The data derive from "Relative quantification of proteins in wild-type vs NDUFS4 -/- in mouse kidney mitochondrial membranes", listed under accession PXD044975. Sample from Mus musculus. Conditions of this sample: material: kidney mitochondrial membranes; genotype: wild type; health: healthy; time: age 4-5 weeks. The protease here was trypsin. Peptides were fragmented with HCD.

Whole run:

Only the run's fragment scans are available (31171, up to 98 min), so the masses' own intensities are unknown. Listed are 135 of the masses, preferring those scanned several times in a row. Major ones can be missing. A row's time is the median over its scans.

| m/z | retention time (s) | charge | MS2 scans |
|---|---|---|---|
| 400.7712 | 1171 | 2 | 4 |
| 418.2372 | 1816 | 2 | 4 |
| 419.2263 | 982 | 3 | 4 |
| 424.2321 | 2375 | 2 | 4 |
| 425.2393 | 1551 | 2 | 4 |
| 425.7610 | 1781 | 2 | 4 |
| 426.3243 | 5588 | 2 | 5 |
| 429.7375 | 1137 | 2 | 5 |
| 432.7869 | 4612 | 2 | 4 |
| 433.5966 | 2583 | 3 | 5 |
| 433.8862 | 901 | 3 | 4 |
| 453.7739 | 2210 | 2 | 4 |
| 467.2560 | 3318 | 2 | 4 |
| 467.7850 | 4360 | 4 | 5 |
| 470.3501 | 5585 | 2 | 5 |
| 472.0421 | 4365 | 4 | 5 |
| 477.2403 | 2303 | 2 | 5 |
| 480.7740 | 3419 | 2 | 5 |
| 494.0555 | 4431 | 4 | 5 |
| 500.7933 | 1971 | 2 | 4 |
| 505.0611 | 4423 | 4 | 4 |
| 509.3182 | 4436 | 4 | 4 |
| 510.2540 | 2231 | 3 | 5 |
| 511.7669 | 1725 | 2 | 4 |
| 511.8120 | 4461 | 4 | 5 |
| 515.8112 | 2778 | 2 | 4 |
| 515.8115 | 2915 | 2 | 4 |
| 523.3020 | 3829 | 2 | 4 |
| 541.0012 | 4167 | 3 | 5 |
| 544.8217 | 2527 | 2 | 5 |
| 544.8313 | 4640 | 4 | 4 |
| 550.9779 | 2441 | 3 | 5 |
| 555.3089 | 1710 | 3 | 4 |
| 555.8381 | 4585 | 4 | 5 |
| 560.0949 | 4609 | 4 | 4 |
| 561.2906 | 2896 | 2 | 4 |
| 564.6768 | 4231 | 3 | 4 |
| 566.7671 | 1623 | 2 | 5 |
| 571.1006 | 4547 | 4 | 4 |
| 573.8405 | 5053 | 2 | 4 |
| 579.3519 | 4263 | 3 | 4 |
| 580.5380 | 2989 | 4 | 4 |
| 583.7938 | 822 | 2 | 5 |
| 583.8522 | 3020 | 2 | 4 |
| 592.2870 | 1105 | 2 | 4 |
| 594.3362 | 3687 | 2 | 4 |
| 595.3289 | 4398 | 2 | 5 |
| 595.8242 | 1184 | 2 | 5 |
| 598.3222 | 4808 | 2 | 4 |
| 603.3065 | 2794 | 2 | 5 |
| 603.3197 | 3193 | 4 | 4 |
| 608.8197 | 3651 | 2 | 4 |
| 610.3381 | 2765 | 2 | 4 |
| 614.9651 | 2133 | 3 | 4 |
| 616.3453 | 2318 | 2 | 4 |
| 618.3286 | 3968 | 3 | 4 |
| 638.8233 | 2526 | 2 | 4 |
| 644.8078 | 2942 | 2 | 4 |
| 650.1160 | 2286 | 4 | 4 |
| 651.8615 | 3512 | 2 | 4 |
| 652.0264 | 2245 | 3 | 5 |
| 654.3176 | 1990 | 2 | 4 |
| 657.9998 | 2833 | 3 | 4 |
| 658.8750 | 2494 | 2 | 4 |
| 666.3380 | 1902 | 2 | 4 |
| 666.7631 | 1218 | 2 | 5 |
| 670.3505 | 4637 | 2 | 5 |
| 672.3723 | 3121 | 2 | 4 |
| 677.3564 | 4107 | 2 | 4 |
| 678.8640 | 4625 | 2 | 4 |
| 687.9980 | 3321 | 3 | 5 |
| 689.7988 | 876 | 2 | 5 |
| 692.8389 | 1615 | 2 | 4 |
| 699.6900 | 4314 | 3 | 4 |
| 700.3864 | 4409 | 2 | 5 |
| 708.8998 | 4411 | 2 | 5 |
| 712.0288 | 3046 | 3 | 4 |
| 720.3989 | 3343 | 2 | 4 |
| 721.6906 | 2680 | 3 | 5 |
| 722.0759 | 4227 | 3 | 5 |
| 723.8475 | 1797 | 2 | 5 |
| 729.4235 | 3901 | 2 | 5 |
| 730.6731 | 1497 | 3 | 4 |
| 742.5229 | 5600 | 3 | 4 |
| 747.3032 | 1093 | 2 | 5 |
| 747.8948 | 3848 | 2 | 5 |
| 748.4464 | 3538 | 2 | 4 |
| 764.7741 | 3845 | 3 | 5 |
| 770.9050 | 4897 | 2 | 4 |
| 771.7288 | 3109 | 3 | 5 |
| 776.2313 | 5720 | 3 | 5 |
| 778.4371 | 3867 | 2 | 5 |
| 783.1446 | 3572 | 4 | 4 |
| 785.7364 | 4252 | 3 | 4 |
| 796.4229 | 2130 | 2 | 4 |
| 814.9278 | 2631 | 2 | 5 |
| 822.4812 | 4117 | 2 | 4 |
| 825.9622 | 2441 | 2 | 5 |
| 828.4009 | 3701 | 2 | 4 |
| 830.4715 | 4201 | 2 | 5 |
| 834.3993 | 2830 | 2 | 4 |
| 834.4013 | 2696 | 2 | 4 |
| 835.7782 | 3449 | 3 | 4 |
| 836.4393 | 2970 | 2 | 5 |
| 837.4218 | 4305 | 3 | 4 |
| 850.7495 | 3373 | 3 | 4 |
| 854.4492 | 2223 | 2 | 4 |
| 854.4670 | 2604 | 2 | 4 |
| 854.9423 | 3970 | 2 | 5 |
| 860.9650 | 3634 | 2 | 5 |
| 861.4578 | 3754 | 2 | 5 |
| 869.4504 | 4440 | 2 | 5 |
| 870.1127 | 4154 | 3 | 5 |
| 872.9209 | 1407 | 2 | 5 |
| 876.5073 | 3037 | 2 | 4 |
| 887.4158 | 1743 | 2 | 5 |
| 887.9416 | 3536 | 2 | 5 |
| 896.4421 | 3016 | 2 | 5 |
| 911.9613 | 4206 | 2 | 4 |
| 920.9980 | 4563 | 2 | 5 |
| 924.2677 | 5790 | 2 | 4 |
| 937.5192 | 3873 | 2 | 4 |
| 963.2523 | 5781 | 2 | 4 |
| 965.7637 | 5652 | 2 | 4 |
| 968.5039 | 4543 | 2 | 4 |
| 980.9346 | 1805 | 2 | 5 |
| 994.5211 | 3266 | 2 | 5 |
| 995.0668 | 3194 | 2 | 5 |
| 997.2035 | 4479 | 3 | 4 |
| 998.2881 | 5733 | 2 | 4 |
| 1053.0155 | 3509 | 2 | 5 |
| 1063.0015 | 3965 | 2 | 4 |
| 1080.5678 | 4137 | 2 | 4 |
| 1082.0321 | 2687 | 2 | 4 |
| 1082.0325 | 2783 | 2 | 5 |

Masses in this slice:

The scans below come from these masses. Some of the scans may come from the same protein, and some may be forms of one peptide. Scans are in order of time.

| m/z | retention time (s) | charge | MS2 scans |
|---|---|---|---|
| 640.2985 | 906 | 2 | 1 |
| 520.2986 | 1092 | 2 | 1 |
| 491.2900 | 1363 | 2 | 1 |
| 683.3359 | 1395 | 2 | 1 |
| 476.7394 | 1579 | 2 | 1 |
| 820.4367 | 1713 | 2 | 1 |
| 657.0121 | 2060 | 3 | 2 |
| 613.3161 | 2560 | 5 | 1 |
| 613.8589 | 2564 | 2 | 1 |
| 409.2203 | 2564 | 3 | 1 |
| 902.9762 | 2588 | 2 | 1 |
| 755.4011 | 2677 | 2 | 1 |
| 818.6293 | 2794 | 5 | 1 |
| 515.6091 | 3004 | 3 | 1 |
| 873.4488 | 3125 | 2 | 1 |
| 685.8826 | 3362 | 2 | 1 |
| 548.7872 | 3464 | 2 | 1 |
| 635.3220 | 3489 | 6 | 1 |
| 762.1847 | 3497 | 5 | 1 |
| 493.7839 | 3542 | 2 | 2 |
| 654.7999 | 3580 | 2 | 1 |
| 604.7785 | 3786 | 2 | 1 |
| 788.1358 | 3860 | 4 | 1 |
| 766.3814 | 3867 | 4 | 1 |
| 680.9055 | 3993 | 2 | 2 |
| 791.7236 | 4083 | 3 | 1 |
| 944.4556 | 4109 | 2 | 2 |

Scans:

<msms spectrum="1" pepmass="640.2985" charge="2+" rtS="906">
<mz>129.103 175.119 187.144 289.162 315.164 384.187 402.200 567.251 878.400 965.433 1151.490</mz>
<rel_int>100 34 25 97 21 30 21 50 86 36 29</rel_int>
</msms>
Peptide: KGESPVDYDGGR
Conf.: 0.99
Runners-up: none
Fragment annotation: 175.119 = y1 | 289.162 = y3 | 315.164 = b3 | 384.187 = b4-H2O | 402.200 = b4 | 567.251 = y5 | 878.400 = y8 | 965.433 = y9 | 1151.490 = y11

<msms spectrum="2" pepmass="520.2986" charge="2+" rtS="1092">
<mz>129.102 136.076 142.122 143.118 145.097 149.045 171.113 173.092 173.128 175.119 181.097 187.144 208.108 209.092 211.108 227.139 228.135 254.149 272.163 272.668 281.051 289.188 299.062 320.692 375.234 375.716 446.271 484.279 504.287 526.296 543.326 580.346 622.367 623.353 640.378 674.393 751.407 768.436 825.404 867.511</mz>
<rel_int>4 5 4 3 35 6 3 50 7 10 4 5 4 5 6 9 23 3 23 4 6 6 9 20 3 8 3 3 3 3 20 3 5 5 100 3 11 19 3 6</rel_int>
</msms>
Peptide: TAVQPPATVR
Conf.: 0.99
Runners-up: none
Fragment annotation: 143.118 = internal AV-CO | 145.097 = a2 | 171.113 = internal AV | 173.092 = b2 | 175.119 = y1 | 228.135 = internal VQ | 254.149 = b3-H2O | 272.163 = b3 | 320.692 = y6(2+) | 375.234 = y3 | 375.716 = y7-H2O(2+) | 446.271 = y4 | 526.296 = y5-NH3 | 543.326 = y5 | 622.367 = y6-H2O | 623.353 = y6-NH3 | 640.378 = y6 | 751.407 = y7-NH3 | 768.436 = y7 | 867.511 = y8

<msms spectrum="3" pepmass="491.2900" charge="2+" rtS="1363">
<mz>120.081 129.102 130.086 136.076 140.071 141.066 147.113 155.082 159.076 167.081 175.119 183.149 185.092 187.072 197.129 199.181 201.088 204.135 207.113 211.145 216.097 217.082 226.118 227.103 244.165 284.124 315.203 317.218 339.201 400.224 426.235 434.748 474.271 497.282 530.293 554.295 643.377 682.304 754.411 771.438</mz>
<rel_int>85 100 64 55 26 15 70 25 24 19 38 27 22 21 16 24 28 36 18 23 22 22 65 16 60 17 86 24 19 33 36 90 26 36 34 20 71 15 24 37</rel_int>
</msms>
Peptide: LPQISQPAK
Conf.: 0.99
Runners-up: none
Fragment annotation: 129.102 = y1-H2O | 130.086 = y1-NH3 | 147.113 = y1 | 183.149 = a2 | 211.145 = b2 | 315.203 = y3 | 339.201 = b3 | 426.235 = y4-NH3 | 434.748 = y8(2+) | 530.293 = y5 | 554.295 = internal PQISQ | 643.377 = y6 | 754.411 = y7-NH3 | 771.438 = y7

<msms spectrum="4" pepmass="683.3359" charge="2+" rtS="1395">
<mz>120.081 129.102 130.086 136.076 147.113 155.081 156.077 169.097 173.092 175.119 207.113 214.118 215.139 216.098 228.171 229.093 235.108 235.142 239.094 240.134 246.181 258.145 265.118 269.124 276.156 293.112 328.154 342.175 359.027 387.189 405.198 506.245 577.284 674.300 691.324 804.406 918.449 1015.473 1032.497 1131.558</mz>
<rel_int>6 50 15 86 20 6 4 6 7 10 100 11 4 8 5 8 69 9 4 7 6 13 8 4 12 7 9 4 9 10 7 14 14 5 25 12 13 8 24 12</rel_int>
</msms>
Peptide: AYVNNLNATEEK
Conf.: 0.99
Runners-up: none
Fragment annotation: 129.102 = y1-H2O | 130.086 = y1-NH3 | 136.076 = imm. Y | 147.113 = y1 | 155.081 = internal AT-H2O | 173.092 = internal AT | 207.113 = a2 | 214.118 = internal VN | 229.093 = internal NN | 235.108 = b2 | 258.145 = y2-H2O | 276.156 = y2 | 342.175 = internal NNL | 387.189 = y3-H2O | 405.198 = y3 | 506.245 = y4 | 577.284 = y5 | 674.300 = y6-NH3 | 691.324 = y6 | 804.406 = y7 | 918.449 = y8 | 1015.473 = y9-NH3 | 1032.497 = y9 | 1131.558 = y10

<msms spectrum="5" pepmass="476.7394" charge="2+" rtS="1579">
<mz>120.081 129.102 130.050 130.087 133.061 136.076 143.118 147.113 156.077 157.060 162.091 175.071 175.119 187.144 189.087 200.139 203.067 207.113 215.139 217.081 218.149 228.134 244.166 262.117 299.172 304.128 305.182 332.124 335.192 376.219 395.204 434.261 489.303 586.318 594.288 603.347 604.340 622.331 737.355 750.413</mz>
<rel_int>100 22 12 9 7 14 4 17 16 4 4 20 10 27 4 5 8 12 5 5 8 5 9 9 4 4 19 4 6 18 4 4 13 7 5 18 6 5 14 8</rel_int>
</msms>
Peptide: DSFNLASAK
Conf.: 0.99
Runners-up: none
Fragment annotation: 120.081 = imm. F | 129.102 = y1-H2O | 130.087 = y1-NH3 | 147.113 = y1 | 175.071 = a2 | 200.139 = y2-H2O | 203.067 = b2 | 218.149 = y2 | 228.134 = internal NL | 262.117 = internal FN | 299.172 = internal NLA | 305.182 = y3 | 332.124 = b3-H2O | 376.219 = y4 | 489.303 = y5 | 586.318 = y6-NH3 | 603.347 = y6 | 750.413 = y7

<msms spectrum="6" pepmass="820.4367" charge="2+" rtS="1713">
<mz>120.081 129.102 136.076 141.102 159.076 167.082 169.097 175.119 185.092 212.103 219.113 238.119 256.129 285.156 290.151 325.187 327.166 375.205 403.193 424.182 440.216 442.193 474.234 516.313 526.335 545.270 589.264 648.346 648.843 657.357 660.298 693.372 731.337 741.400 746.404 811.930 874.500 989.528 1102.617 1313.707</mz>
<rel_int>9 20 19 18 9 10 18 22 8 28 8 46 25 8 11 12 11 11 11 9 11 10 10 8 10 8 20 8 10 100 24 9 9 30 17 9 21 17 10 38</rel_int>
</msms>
Peptide: GTPAPNIDKTELVER
Conf.: 0.99
Runners-up: none
Fragment annotation: 141.102 = internal PA-CO | 159.076 = b2 | 169.097 = internal PA | 175.119 = y1 | 212.103 = internal PN | 238.119 = b3-H2O | 256.129 = b3 | 325.187 = internal PNI | 327.166 = b4 | 440.216 = internal PNID | 516.313 = y4 | 648.346 = y11-H2O(2+) | 648.843 = y11-NH3(2+) | 657.357 = y11(2+) | 741.400 = y13(2+) | 746.404 = y6 | 811.930 = p-NH3(2+) | 874.500 = y7 | 989.528 = y8 | 1102.617 = y9 | 1313.707 = y11

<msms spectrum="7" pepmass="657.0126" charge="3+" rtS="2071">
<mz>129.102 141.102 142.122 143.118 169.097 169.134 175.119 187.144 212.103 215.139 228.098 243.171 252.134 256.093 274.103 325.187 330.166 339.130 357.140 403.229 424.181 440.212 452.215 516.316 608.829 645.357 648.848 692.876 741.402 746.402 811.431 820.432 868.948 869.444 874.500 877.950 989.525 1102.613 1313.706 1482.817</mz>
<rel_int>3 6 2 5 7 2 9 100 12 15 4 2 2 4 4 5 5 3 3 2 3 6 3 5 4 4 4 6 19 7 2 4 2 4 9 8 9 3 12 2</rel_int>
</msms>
Relative to scan 6, the neutral mass is about 329.16 Da heavier. The peaks in common include scan 6's y1, y4, y6, y7, y8, y9, y11 and y13(2+).
Peptide: TLDGTPAPNIDKTELVER
Conf.: 0.99
Runners-up: none
Fragment annotation: 141.102 = internal PA-CO | 169.097 = internal PA | 175.119 = y1 | 187.144 = a2 | 212.103 = internal PN | 215.139 = b2 | 256.093 = internal DGT-H2O | 274.103 = internal DGT | 325.187 = internal PNI | 330.166 = b3 | 403.229 = y3 | 440.212 = internal PNID | 516.316 = y4 | 608.829 = y10(2+) | 645.357 = y5 | 648.848 = y11-NH3(2+) | 692.876 = y12(2+) | 741.402 = y13(2+) | 746.402 = y6 | 811.431 = y15-H2O(2+) | 820.432 = y15(2+) | 868.948 = y16-H2O(2+) | 869.444 = y16-NH3(2+) | 874.500 = y7 | 877.950 = y16(2+) | 989.525 = y8 | 1102.613 = y9 | 1313.706 = y11

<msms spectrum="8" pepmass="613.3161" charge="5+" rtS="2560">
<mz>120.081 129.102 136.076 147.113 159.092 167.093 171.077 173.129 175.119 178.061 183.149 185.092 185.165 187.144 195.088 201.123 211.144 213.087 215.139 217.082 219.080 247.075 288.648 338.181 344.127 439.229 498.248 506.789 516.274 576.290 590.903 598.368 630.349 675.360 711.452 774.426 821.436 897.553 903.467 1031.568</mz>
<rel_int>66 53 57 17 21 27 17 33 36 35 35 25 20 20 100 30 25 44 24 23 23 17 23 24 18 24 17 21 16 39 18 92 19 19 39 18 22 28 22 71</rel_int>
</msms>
Peptide: LPDMVVSHLFGKEEIHNNVEVVHTYR
Conf.: 0.90
Runners-up: none
Fragment annotation: 120.081 = imm. F | 136.076 = imm. Y | 175.119 = y1 | 183.149 = a2 | 211.144 = b2 | 288.648 = y4(2+) | 338.181 = y2 | 344.127 = internal PDM | 439.229 = y3 | 576.290 = y4 | 675.360 = y5 | 774.426 = y6 | 903.467 = y7

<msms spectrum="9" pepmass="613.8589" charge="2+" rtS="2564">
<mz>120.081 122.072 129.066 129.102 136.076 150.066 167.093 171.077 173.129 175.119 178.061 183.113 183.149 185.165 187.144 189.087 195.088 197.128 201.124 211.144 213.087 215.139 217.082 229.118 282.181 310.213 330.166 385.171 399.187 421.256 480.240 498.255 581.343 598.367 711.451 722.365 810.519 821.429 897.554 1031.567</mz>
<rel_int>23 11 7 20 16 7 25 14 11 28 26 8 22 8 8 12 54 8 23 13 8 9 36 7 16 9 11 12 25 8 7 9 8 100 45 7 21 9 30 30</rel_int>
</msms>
Peptide: TDLSVIPVINR
Conf.: 0.99
Runners-up: none
Fragment annotation: 173.129 = internal LS-CO | 175.119 = y1 | 183.113 = internal LS-H2O | 183.149 = internal IP-CO | 189.087 = a2 | 197.128 = internal PV | 201.124 = internal LS | 211.144 = internal IP | 217.082 = b2 | 229.118 = internal DL | 310.213 = internal VIP | 330.166 = b3 | 399.187 = b4-H2O | 498.255 = b5-H2O | 581.343 = y5-NH3 | 598.367 = y5 | 711.451 = y6 | 810.519 = y7 | 897.554 = y8

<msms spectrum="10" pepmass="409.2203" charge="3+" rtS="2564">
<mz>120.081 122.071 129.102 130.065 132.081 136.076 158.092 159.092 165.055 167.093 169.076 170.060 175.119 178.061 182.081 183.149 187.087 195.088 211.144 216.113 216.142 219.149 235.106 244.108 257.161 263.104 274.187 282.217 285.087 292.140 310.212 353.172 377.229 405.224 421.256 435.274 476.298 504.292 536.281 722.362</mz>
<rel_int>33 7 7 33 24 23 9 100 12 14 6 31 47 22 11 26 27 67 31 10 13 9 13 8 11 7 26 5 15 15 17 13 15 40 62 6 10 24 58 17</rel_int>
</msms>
Peptide: GHPLVWDFVR
Conf.: 0.99
Runners-up: none
Fragment annotation: 120.081 = imm. F | 158.092 = y1-NH3 | 159.092 = imm. W | 167.093 = a2 | 175.119 = y1 | 183.149 = internal PL-CO | 195.088 = b2 | 211.144 = internal PL | 235.106 = internal DF-CO | 257.161 = y2-NH3 | 263.104 = internal DF | 274.187 = y2 | 292.140 = b3 | 310.212 = internal PLV | 353.172 = y5-NH3(2+) | 377.229 = a4 | 405.224 = b4 | 421.256 = y3 | 476.298 = a5 | 504.292 = b5 | 536.281 = y4 | 722.362 = y5

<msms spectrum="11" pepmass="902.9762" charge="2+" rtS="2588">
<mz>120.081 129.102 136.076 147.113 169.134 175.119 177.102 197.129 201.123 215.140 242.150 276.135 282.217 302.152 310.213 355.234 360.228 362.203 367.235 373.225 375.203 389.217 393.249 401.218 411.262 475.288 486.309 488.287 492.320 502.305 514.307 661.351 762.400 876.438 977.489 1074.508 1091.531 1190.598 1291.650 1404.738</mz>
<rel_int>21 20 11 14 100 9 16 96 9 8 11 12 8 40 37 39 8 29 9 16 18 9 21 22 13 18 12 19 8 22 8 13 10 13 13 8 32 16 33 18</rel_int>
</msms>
Peptide: GFPVITVNTNTGEISQK
Conf.: 0.99
Runners-up: none
Fragment annotation: 120.081 = imm. F | 129.102 = y1-H2O | 147.113 = y1 | 177.102 = a2 | 302.152 = b3 | 310.213 = internal PVI | 362.203 = y3 | 373.225 = a4 | 401.218 = b4 | 411.262 = internal PVIT | 475.288 = y4 | 486.309 = a5 | 514.307 = b5 | 661.351 = y6 | 762.400 = y7 | 876.438 = y8 | 977.489 = y9 | 1074.508 = y10-NH3 | 1091.531 = y10 | 1190.598 = y11 | 1291.650 = y12 | 1404.738 = y13

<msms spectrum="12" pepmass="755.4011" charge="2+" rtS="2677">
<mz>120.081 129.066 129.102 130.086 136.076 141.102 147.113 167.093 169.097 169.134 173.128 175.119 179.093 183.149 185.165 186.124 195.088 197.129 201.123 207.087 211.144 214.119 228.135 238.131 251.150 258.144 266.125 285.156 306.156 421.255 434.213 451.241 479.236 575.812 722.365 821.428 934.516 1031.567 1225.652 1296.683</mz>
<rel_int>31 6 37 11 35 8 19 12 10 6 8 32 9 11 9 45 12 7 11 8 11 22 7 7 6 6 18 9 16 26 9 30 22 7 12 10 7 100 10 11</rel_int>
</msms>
Relative to scan 10, this peptide measures about 284.15 Da heavier. Recurring here: scan 10's y1, y3 and y5. Shifted by that mass: scan 10's b2 to 479.236 (b5 here).
Peptide: NVAGHPLVWDFVR
Conf.: 0.99
Runners-up: none
Fragment annotation: 120.081 = imm. F | 129.066 = internal AG | 167.093 = internal GH-CO | 175.119 = y1 | 183.149 = internal PL-CO | 186.124 = a2 | 195.088 = internal GH | 211.144 = internal PL | 214.119 = b2 | 228.135 = internal VAG | 266.125 = internal AGH | 285.156 = b3 | 421.255 = y3 | 451.241 = a5 | 479.236 = b5 | 575.812 = y9-H2O(2+) | 722.365 = y5 | 821.428 = y6 | 934.516 = y7 | 1031.567 = y8 | 1225.652 = y10 | 1296.683 = y11

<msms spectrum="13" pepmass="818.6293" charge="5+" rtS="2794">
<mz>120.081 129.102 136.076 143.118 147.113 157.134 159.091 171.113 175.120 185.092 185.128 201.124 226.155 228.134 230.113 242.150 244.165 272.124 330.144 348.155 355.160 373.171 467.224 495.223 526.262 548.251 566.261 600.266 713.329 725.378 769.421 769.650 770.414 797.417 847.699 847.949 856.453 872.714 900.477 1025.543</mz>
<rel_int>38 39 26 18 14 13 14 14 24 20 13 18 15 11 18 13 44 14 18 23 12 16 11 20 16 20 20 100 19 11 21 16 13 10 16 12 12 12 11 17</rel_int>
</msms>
Peptide: GDVTTQVALQPALKFNGGGHINHTIFWTNLSPKGGGEPK via the M+2 peak
Conf.: 0.40
Runners-up: GDVTTQVALQPALKFN(deam)GGGHINHTIFWTNLSPKGGGEPK via the M+1 peak, probability 0.10
Either deamidation, or the instrument picked a heavier isotope.
Fragment annotation (top candidate): 120.081 = imm. F | 129.102 = y1-H2O | 147.113 = y1 | 159.091 = imm. W | 226.155 = y2-H2O | 244.165 = y2 | 272.124 = b3 | 355.160 = b4-H2O | 373.171 = b4 | 526.262 = y6-H2O | 769.421 = y8 | 856.453 = y9 | 1025.543 = y29(3+)

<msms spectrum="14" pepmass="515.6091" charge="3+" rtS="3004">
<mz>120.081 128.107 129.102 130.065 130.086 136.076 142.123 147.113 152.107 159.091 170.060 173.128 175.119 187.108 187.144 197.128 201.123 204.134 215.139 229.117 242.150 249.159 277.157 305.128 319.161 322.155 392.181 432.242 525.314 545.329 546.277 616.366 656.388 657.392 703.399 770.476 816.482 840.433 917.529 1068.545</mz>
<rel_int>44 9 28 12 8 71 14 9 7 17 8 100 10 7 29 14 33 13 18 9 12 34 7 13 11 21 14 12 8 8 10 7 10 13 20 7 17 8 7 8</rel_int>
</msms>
Peptide: TVYLDLWEHLQK
Conf.: 0.85
Runners-up: none
Fragment annotation: 129.102 = y1-H2O | 130.086 = y1-NH3 | 136.076 = imm. Y | 147.113 = y1 | 159.091 = imm. W | 173.128 = a2 | 201.123 = b2 | 392.181 = internal YLD | 525.314 = y4 | 840.433 = y6 | 1068.545 = y8

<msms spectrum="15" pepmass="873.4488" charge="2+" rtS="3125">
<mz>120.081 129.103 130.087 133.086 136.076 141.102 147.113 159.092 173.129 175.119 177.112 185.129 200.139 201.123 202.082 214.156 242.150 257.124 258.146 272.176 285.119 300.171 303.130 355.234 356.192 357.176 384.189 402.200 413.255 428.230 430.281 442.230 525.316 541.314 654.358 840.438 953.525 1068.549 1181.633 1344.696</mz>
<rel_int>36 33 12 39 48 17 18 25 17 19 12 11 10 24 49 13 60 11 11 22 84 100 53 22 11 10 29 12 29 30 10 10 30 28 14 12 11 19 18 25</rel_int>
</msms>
Against scan 14, the neutral mass is about 201.08 Da heavier. The peaks in common include scan 14's y1, y4, y6 and y8. Shifted by that mass: scan 14's b2 to 402.200 (b4 here).
Peptide: SNTVYLDLWEHLQK
Conf.: 0.99
Runners-up: none
Fragment annotation: 129.103 = y1-H2O | 130.087 = y1-NH3 | 136.076 = imm. Y | 147.113 = y1 | 159.092 = imm. W | 173.129 = internal TV-CO | 201.123 = internal TV | 202.082 = b2 | 214.156 = internal LQ-CO | 242.150 = internal LQ | 258.146 = y2-NH3 | 272.176 = internal LW-CO | 285.119 = b3-H2O | 300.171 = internal LW | 303.130 = b3 | 384.189 = b4-H2O | 402.200 = b4 | 525.316 = y4 | 654.358 = y5 | 840.438 = y6 | 953.525 = y7 | 1068.549 = y8 | 1181.633 = y9 | 1344.696 = y10

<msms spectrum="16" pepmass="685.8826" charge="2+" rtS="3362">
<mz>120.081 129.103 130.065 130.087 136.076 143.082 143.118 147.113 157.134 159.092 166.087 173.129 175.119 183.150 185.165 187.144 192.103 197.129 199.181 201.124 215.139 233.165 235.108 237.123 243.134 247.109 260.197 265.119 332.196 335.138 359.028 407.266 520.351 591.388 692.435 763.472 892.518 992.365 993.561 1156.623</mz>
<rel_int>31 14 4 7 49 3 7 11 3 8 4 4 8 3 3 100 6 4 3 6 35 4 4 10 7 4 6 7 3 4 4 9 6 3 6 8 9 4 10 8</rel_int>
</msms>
Peptide: TLYTEATALFIK
Conf.: 0.99
Runners-up: none
Fragment annotation: 120.081 = imm. F | 129.103 = y1-H2O | 130.087 = y1-NH3 | 136.076 = imm. Y | 147.113 = y1 | 187.144 = a2 | 197.129 = b2-H2O | 215.139 = b2 | 237.123 = internal YT-CO | 247.109 = internal YT-H2O | 260.197 = y2 | 265.119 = internal YT | 332.196 = internal ALF | 407.266 = y3 | 520.351 = y4 | 591.388 = y5 | 692.435 = y6 | 763.472 = y7 | 892.518 = y8 | 993.561 = y9 | 1156.623 = y10

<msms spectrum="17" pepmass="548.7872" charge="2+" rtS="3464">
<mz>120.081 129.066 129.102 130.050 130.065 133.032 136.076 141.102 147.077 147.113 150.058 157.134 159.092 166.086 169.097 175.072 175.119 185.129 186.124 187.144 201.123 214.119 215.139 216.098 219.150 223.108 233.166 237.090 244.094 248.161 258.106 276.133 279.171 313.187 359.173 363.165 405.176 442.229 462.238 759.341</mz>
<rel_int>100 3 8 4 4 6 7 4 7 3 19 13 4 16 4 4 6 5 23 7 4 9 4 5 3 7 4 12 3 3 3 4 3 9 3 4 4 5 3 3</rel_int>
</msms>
Peptide: AIQEFQTLF
Conf.: 0.70
Runners-up: none
Fragment annotation: 120.081 = imm. F | 157.134 = a2 | 166.086 = y1 | 185.129 = b2 | 187.144 = internal TL-CO | 215.139 = internal TL | 276.133 = internal FQ | 279.171 = y2 | 313.187 = b3 | 405.176 = internal QEF | 442.229 = b4

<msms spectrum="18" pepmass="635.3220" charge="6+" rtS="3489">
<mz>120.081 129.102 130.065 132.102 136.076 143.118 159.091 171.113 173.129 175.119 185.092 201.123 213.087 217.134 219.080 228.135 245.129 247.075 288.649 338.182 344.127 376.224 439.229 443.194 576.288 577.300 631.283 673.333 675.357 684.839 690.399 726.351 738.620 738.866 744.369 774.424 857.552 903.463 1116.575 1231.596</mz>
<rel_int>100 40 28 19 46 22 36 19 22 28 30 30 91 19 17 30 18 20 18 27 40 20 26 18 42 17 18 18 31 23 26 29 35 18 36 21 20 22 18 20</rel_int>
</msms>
Relative to scan 8, this peptide measures about 744.34 Da heavier. Shared peaks include scan 8's y1, y2, y3, y4, y4(2+), y5, y6 and y7.
Peptide: ISGWTQALPDMVVSHLFGKEEIHN(deam)NVEVVHTYR
Conf.: 0.85
Runners-up: ISGWTQALPDMVVSHLFGKEEIHNN(deam)VEVVHTYR, probability 0.05
Same sequence; the site is what is uncertain.
Fragment annotation (top candidate): 120.081 = imm. F | 136.076 = imm. Y | 159.091 = imm. W | 173.129 = a2 | 175.119 = y1 | 185.092 = internal PD-CO | 201.123 = b2 | 213.087 = internal PD | 219.080 = internal DM-CO | 247.075 = internal DM | 288.649 = y4(2+) | 338.182 = y2 | 344.127 = internal PDM | 439.229 = y3 | 443.194 = internal PDMV | 576.288 = y4 | 673.333 = b6 | 675.357 = y5 | 684.839 = y11(2+) | 726.351 = b7-H2O | 744.369 = b7 | 774.424 = y6 | 903.463 = y7 | 1116.575 = y9 | 1231.596 = y10

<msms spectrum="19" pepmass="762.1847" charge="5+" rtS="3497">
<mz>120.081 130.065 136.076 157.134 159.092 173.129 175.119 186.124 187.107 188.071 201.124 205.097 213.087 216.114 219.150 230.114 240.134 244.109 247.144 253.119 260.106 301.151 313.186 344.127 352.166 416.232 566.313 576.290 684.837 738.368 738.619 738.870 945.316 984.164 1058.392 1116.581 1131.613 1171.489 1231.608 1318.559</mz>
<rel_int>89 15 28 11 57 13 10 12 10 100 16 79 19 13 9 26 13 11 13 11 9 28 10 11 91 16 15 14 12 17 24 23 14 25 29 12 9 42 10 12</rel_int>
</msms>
Same neutral mass as scan 18, at another charge and at about the same time. Recurring here: scan 18's b2, y1, y4, y9, y10 and y11(2+).
Peptide: ISGWTQALPDMVVSHLFGKEEIHN(deam)NVEVVHTYR
Conf.: 0.55
Runners-up: none
Fragment annotation: 120.081 = imm. F | 136.076 = imm. Y | 159.092 = imm. W | 173.129 = a2 | 175.119 = y1 | 201.124 = b2 | 240.134 = b3-H2O | 301.151 = internal TQA | 313.186 = internal QAL | 344.127 = internal PDM | 576.290 = y4 | 684.837 = y11(2+) | 984.164 = y25(3+) | 1116.581 = y9 | 1231.608 = y10

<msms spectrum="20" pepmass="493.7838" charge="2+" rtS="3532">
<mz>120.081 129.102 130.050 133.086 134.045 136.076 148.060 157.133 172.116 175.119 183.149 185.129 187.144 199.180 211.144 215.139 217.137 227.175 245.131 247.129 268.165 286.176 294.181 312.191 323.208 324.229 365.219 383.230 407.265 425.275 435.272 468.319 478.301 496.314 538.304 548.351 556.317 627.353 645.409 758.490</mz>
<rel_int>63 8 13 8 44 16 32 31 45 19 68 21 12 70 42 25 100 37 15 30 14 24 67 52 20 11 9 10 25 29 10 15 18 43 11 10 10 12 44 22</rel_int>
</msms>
Peptide: MIPITLALD
Conf.: 0.75
Runners-up: none
Fragment annotation: 134.045 = y1 | 217.137 = a2 | 245.131 = b2 | 247.129 = y2 | 538.304 = b5-H2O | 556.317 = b5

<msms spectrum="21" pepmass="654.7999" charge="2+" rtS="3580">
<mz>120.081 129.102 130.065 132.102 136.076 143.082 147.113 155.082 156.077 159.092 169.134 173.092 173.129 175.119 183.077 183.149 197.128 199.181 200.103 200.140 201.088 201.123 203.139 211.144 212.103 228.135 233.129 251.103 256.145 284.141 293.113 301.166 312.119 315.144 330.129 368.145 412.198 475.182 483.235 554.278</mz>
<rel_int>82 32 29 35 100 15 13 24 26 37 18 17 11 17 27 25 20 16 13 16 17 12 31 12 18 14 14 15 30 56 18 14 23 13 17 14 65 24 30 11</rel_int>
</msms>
Peptide: EAEYMPWQAAL
Conf.: 0.55
Runners-up: none
Fragment annotation: 132.102 = y1 | 136.076 = imm. Y | 159.092 = imm. W | 173.092 = a2 | 183.077 = b2-H2O | 201.088 = b2 | 203.139 = y2 | 312.119 = b3-H2O | 330.129 = b3 | 412.198 = internal PWQ | 475.182 = b4-H2O | 483.235 = internal PWQA

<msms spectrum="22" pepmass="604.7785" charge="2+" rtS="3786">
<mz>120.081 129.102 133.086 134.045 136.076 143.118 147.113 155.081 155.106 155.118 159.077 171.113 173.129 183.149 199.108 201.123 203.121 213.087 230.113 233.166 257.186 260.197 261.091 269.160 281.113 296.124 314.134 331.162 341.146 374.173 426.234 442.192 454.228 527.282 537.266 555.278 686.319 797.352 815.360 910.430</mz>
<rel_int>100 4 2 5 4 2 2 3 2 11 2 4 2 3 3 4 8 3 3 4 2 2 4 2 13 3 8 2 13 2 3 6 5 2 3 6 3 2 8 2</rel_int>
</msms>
Peptide: TPDQIMELFD
Conf.: 0.99
Runners-up: none
Fragment annotation: 120.081 = imm. F | 134.045 = y1 | 171.113 = a2 | 199.108 = b2 | 213.087 = internal PD | 261.091 = internal ME | 281.113 = y2 | 296.124 = b3-H2O | 314.134 = b3 | 341.146 = internal PDQ | 374.173 = internal IME | 442.192 = b4 | 454.228 = internal PDQI | 527.282 = a5 | 537.266 = b5-H2O | 555.278 = b5 | 686.319 = b6 | 797.352 = b7-H2O | 815.360 = b7 | 910.430 = b8-H2O

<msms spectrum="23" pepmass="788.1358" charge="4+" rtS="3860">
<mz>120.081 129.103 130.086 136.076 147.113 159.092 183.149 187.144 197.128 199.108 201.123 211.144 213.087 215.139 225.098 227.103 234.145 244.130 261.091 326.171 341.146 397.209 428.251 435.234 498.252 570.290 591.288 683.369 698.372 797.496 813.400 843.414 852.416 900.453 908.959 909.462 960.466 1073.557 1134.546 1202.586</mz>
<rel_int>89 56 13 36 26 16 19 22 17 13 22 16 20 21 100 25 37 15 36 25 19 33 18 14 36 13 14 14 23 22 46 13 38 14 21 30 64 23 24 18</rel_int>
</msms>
Peptide: SHPLSSPADEIKTPDQIMELFDSITYSK
Conf.: 0.99
Runners-up: none
Fragment annotation: 120.081 = imm. F | 129.103 = y1-H2O | 130.086 = y1-NH3 | 136.076 = imm. Y | 147.113 = y1 | 183.149 = internal PL-CO | 187.144 = internal IT-CO | 197.128 = internal IT-H2O | 199.108 = y3(2+) | 201.123 = internal LS | 211.144 = internal PL | 213.087 = internal PD | 215.139 = internal IT | 225.098 = b2 | 234.145 = y2 | 261.091 = internal ME | 341.146 = internal PDQ | 397.209 = y3 | 435.234 = b4 | 498.252 = y4 | 591.288 = b6-H2O | 698.372 = y6 | 813.400 = y7 | 843.414 = b16-H2O(2+) | 852.416 = b16(2+) | 900.453 = b17-NH3(2+) | 908.959 = b17(2+) | 909.462 = b17(2+) M+1 | 960.466 = y8 | 1073.557 = y9 | 1134.546 = b11 | 1202.586 = y10

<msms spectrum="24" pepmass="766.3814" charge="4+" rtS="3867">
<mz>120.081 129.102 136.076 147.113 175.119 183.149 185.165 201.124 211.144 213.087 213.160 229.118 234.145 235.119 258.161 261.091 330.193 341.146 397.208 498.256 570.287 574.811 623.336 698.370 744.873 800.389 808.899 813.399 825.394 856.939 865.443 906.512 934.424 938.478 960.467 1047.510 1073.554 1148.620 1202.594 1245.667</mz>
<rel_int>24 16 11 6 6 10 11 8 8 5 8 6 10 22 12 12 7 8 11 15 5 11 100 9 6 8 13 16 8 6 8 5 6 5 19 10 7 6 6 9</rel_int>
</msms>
Against scan 23, the neutral mass is about 87.02 Da lighter. Recurring here: that scan's y2, y3, y4, y6, y7, y8, y9 and y10. Shifted by that mass, divided by the ion's charge: that scan's b11 to 1047.510 (b10 here), b16(2+) to 808.899 (b15(2+) here), b17(2+) to 865.443 (b16(2+) here).
Peptide: HPLSSPADEIKTPDQIMELFDSITYSK
Conf.: 0.99
Runners-up: none
Fragment annotation: 120.081 = imm. F | 129.102 = y1-H2O | 136.076 = imm. Y | 147.113 = y1 | 183.149 = internal PL-CO | 201.124 = internal LS | 211.144 = internal PL | 213.087 = internal PD | 234.145 = y2 | 235.119 = b2 | 261.091 = internal ME | 330.193 = b3-H2O | 341.146 = internal PDQ | 397.208 = y3 | 498.256 = y4 | 698.370 = y6 | 744.873 = b14(2+) | 800.389 = b15-NH3(2+) | 808.899 = b15(2+) | 813.399 = y7 | 865.443 = b16(2+) | 934.424 = b9 | 960.467 = y8 | 1047.510 = b10 | 1073.554 = y9 | 1202.594 = y10

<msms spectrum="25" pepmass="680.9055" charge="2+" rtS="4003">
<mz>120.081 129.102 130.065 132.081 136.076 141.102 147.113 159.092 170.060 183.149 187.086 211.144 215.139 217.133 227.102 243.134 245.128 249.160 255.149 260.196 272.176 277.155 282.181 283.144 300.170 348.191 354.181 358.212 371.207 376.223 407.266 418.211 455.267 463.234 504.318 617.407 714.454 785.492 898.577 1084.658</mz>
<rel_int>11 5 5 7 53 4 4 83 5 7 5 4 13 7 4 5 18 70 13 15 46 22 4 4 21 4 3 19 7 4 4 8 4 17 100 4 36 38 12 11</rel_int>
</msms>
Peptide: YIWIAPIPFLK
Conf.: 0.99
Runners-up: none
Fragment annotation: 120.081 = imm. F | 129.102 = y1-H2O | 136.076 = imm. Y | 147.113 = y1 | 159.092 = imm. W | 183.149 = internal PI-CO | 211.144 = internal PI | 217.133 = internal PF-CO | 245.128 = internal PF | 249.160 = a2 | 260.196 = y2 | 272.176 = internal IW-CO | 277.155 = b2 | 282.181 = internal IAP | 300.170 = internal IW | 358.212 = internal IPF | 371.207 = internal WIA | 407.266 = y3 | 455.267 = internal PIPF | 463.234 = b3 | 504.318 = y4 | 617.407 = y5 | 714.454 = y6 | 785.492 = y7 | 898.577 = y8 | 1084.658 = y9

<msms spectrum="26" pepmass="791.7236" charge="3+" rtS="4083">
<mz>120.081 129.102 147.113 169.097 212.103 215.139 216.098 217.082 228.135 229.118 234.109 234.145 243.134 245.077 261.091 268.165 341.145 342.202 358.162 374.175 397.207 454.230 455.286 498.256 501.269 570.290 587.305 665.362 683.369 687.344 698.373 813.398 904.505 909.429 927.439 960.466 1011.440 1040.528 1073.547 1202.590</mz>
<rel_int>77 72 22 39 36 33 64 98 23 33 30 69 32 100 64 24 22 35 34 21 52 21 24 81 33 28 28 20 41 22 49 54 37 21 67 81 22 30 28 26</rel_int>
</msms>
Compared with scan 24, this peptide measures about 689.35 Da lighter. Recurring here: that scan's y2, y3, y4, y6, y7, y8, y9 and y10. Moved by the same mass: that scan's b9 to 245.077 (b2 here), b10 to 358.162 (b3 here).
Peptide: DEIKTPDQIMELFDSITYSK
Conf.: 0.99
Runners-up: none
Fragment annotation: 120.081 = imm. F | 129.102 = y1-H2O | 147.113 = y1 | 215.139 = internal IT | 217.082 = a2 | 234.145 = y2 | 243.134 = internal EI | 245.077 = b2 | 261.091 = internal ME | 341.145 = internal PDQ | 358.162 = b3 | 374.175 = internal IME | 397.207 = y3 | 454.230 = internal PDQI | 498.256 = y4 | 587.305 = b5 | 698.373 = y6 | 813.398 = y7 | 909.429 = b8-H2O | 927.439 = b8 | 960.466 = y8 | 1040.528 = b9 | 1073.547 = y9 | 1202.590 = y10

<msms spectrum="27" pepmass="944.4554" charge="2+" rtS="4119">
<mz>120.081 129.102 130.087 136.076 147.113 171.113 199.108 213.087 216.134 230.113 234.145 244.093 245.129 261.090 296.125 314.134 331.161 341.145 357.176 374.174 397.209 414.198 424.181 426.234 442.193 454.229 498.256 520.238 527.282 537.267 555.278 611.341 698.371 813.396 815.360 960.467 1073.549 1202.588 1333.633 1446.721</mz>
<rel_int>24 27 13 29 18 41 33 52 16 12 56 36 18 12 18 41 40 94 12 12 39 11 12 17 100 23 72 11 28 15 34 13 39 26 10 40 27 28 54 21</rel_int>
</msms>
Relative to scan 26, the neutral mass is about 485.25 Da lighter. The peaks in common include scan 26's y2, y3, y4, y6, y7, y8, y9 and y10. Shifted by that mass: that scan's b8 to 442.193 (b4 here), b9 to 555.278 (b5 here).
Peptide: TPDQIMELFDSITYSK
Conf.: 0.99
Runners-up: none
Fragment annotation: 120.081 = imm. F | 129.102 = y1-H2O | 130.087 = y1-NH3 | 136.076 = imm. Y | 147.113 = y1 | 171.113 = a2 | 199.108 = b2 | 213.087 = internal PD | 216.134 = y2-H2O | 234.145 = y2 | 244.093 = internal DQ | 261.090 = internal ME | 296.125 = b3-H2O | 314.134 = b3 | 341.145 = internal PDQ | 357.176 = internal DQI | 374.174 = internal IME | 397.209 = y3 | 414.198 = a4 | 424.181 = b4-H2O | 442.193 = b4 | 454.229 = internal PDQI | 498.256 = y4 | 527.282 = a5 | 537.267 = b5-H2O | 555.278 = b5 | 611.341 = y5 | 698.371 = y6 | 813.396 = y7 | 815.360 = b7 | 960.467 = y8 | 1073.549 = y9 | 1202.588 = y10 | 1333.633 = y11 | 1446.721 = y12

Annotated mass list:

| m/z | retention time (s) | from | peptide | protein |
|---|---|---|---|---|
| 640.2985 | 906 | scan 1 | KGESPVDYDGGR | Pdia6 |
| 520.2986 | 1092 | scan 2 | TAVQPPATVR | Anpep |
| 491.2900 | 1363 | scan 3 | LPQISQPAK | Ndrg1 |
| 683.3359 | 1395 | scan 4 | AYVNNLNATEEK | Sod2 |
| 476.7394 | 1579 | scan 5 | DSFNLASAK | Anpep |
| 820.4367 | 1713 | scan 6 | GTPAPNIDKTELVER | Anpep |
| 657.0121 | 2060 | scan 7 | TLDGTPAPNIDKTELVER | Anpep |
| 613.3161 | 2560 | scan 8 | LPDMVVSHLFGKEEIHNNVEVVHTYR | Ndrg1 |
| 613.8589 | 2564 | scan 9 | TDLSVIPVINR | Anpep |
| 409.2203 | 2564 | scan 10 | GHPLVWDFVR | Anpep |
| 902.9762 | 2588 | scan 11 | GFPVITVNTNTGEISQK | Anpep |
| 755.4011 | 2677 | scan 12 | NVAGHPLVWDFVR | Anpep |
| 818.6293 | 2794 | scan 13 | GDVTTQVALQPALKFNGGGHINHTIFWTNLSPKGGGEPK via the M+2 peak (only a guess) | Sod2, if the peptide is right |
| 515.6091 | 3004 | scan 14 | TVYLDLWEHLQK | Anpep |
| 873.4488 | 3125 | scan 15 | SNTVYLDLWEHLQK | Anpep |
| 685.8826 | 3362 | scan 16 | TLYTEATALFIK | Them4 |
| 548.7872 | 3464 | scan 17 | AIQEFQTLF (uncertain) | Them4, if the peptide is right |
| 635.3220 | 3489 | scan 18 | ISGWTQALPDMVVSHLFGKEEIHN(deam)NVEVVHTYR (site uncertain) | Ndrg1 |
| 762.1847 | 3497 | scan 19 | ISGWTQALPDMVVSHLFGKEEIHN(deam)NVEVVHTYR (uncertain) | Ndrg1, if the peptide is right |
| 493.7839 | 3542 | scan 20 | MIPITLALD (uncertain) | Anpep, if the peptide is right |
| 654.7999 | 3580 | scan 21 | EAEYMPWQAAL (uncertain) | Anpep, if the peptide is right |
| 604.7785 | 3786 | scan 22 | TPDQIMELFD | Anpep |
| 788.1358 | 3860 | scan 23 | SHPLSSPADEIKTPDQIMELFDSITYSK | Anpep |
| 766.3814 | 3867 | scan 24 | HPLSSPADEIKTPDQIMELFDSITYSK | Anpep |
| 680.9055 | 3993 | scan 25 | YIWIAPIPFLK | Anpep |
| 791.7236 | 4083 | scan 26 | DEIKTPDQIMELFDSITYSK | Anpep |
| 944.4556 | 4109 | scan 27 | TPDQIMELFDSITYSK | Anpep |

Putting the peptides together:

- Scans 2, 5, 6, 7, 9, 10, 11, 12, 14, 15, 22, 23, 24, 25, 26 and 27: 16 peptides of Aminopeptidase N (Anpep, P97449). These scans cover residues 141-158, 451-478, 509-522, 528-537, 548-564, 582-592, 647-657, 663-671 and 868-880 of its 966 residues. Scans 20 and 21 may belong here too.
- Scans 3, 8 and 18: 3 peptides of Protein NDRG1 (Ndrg1, Q62433). These scans cover residues 180-212 and 292-300 of its 394 residues. Scan 19 may belong here too.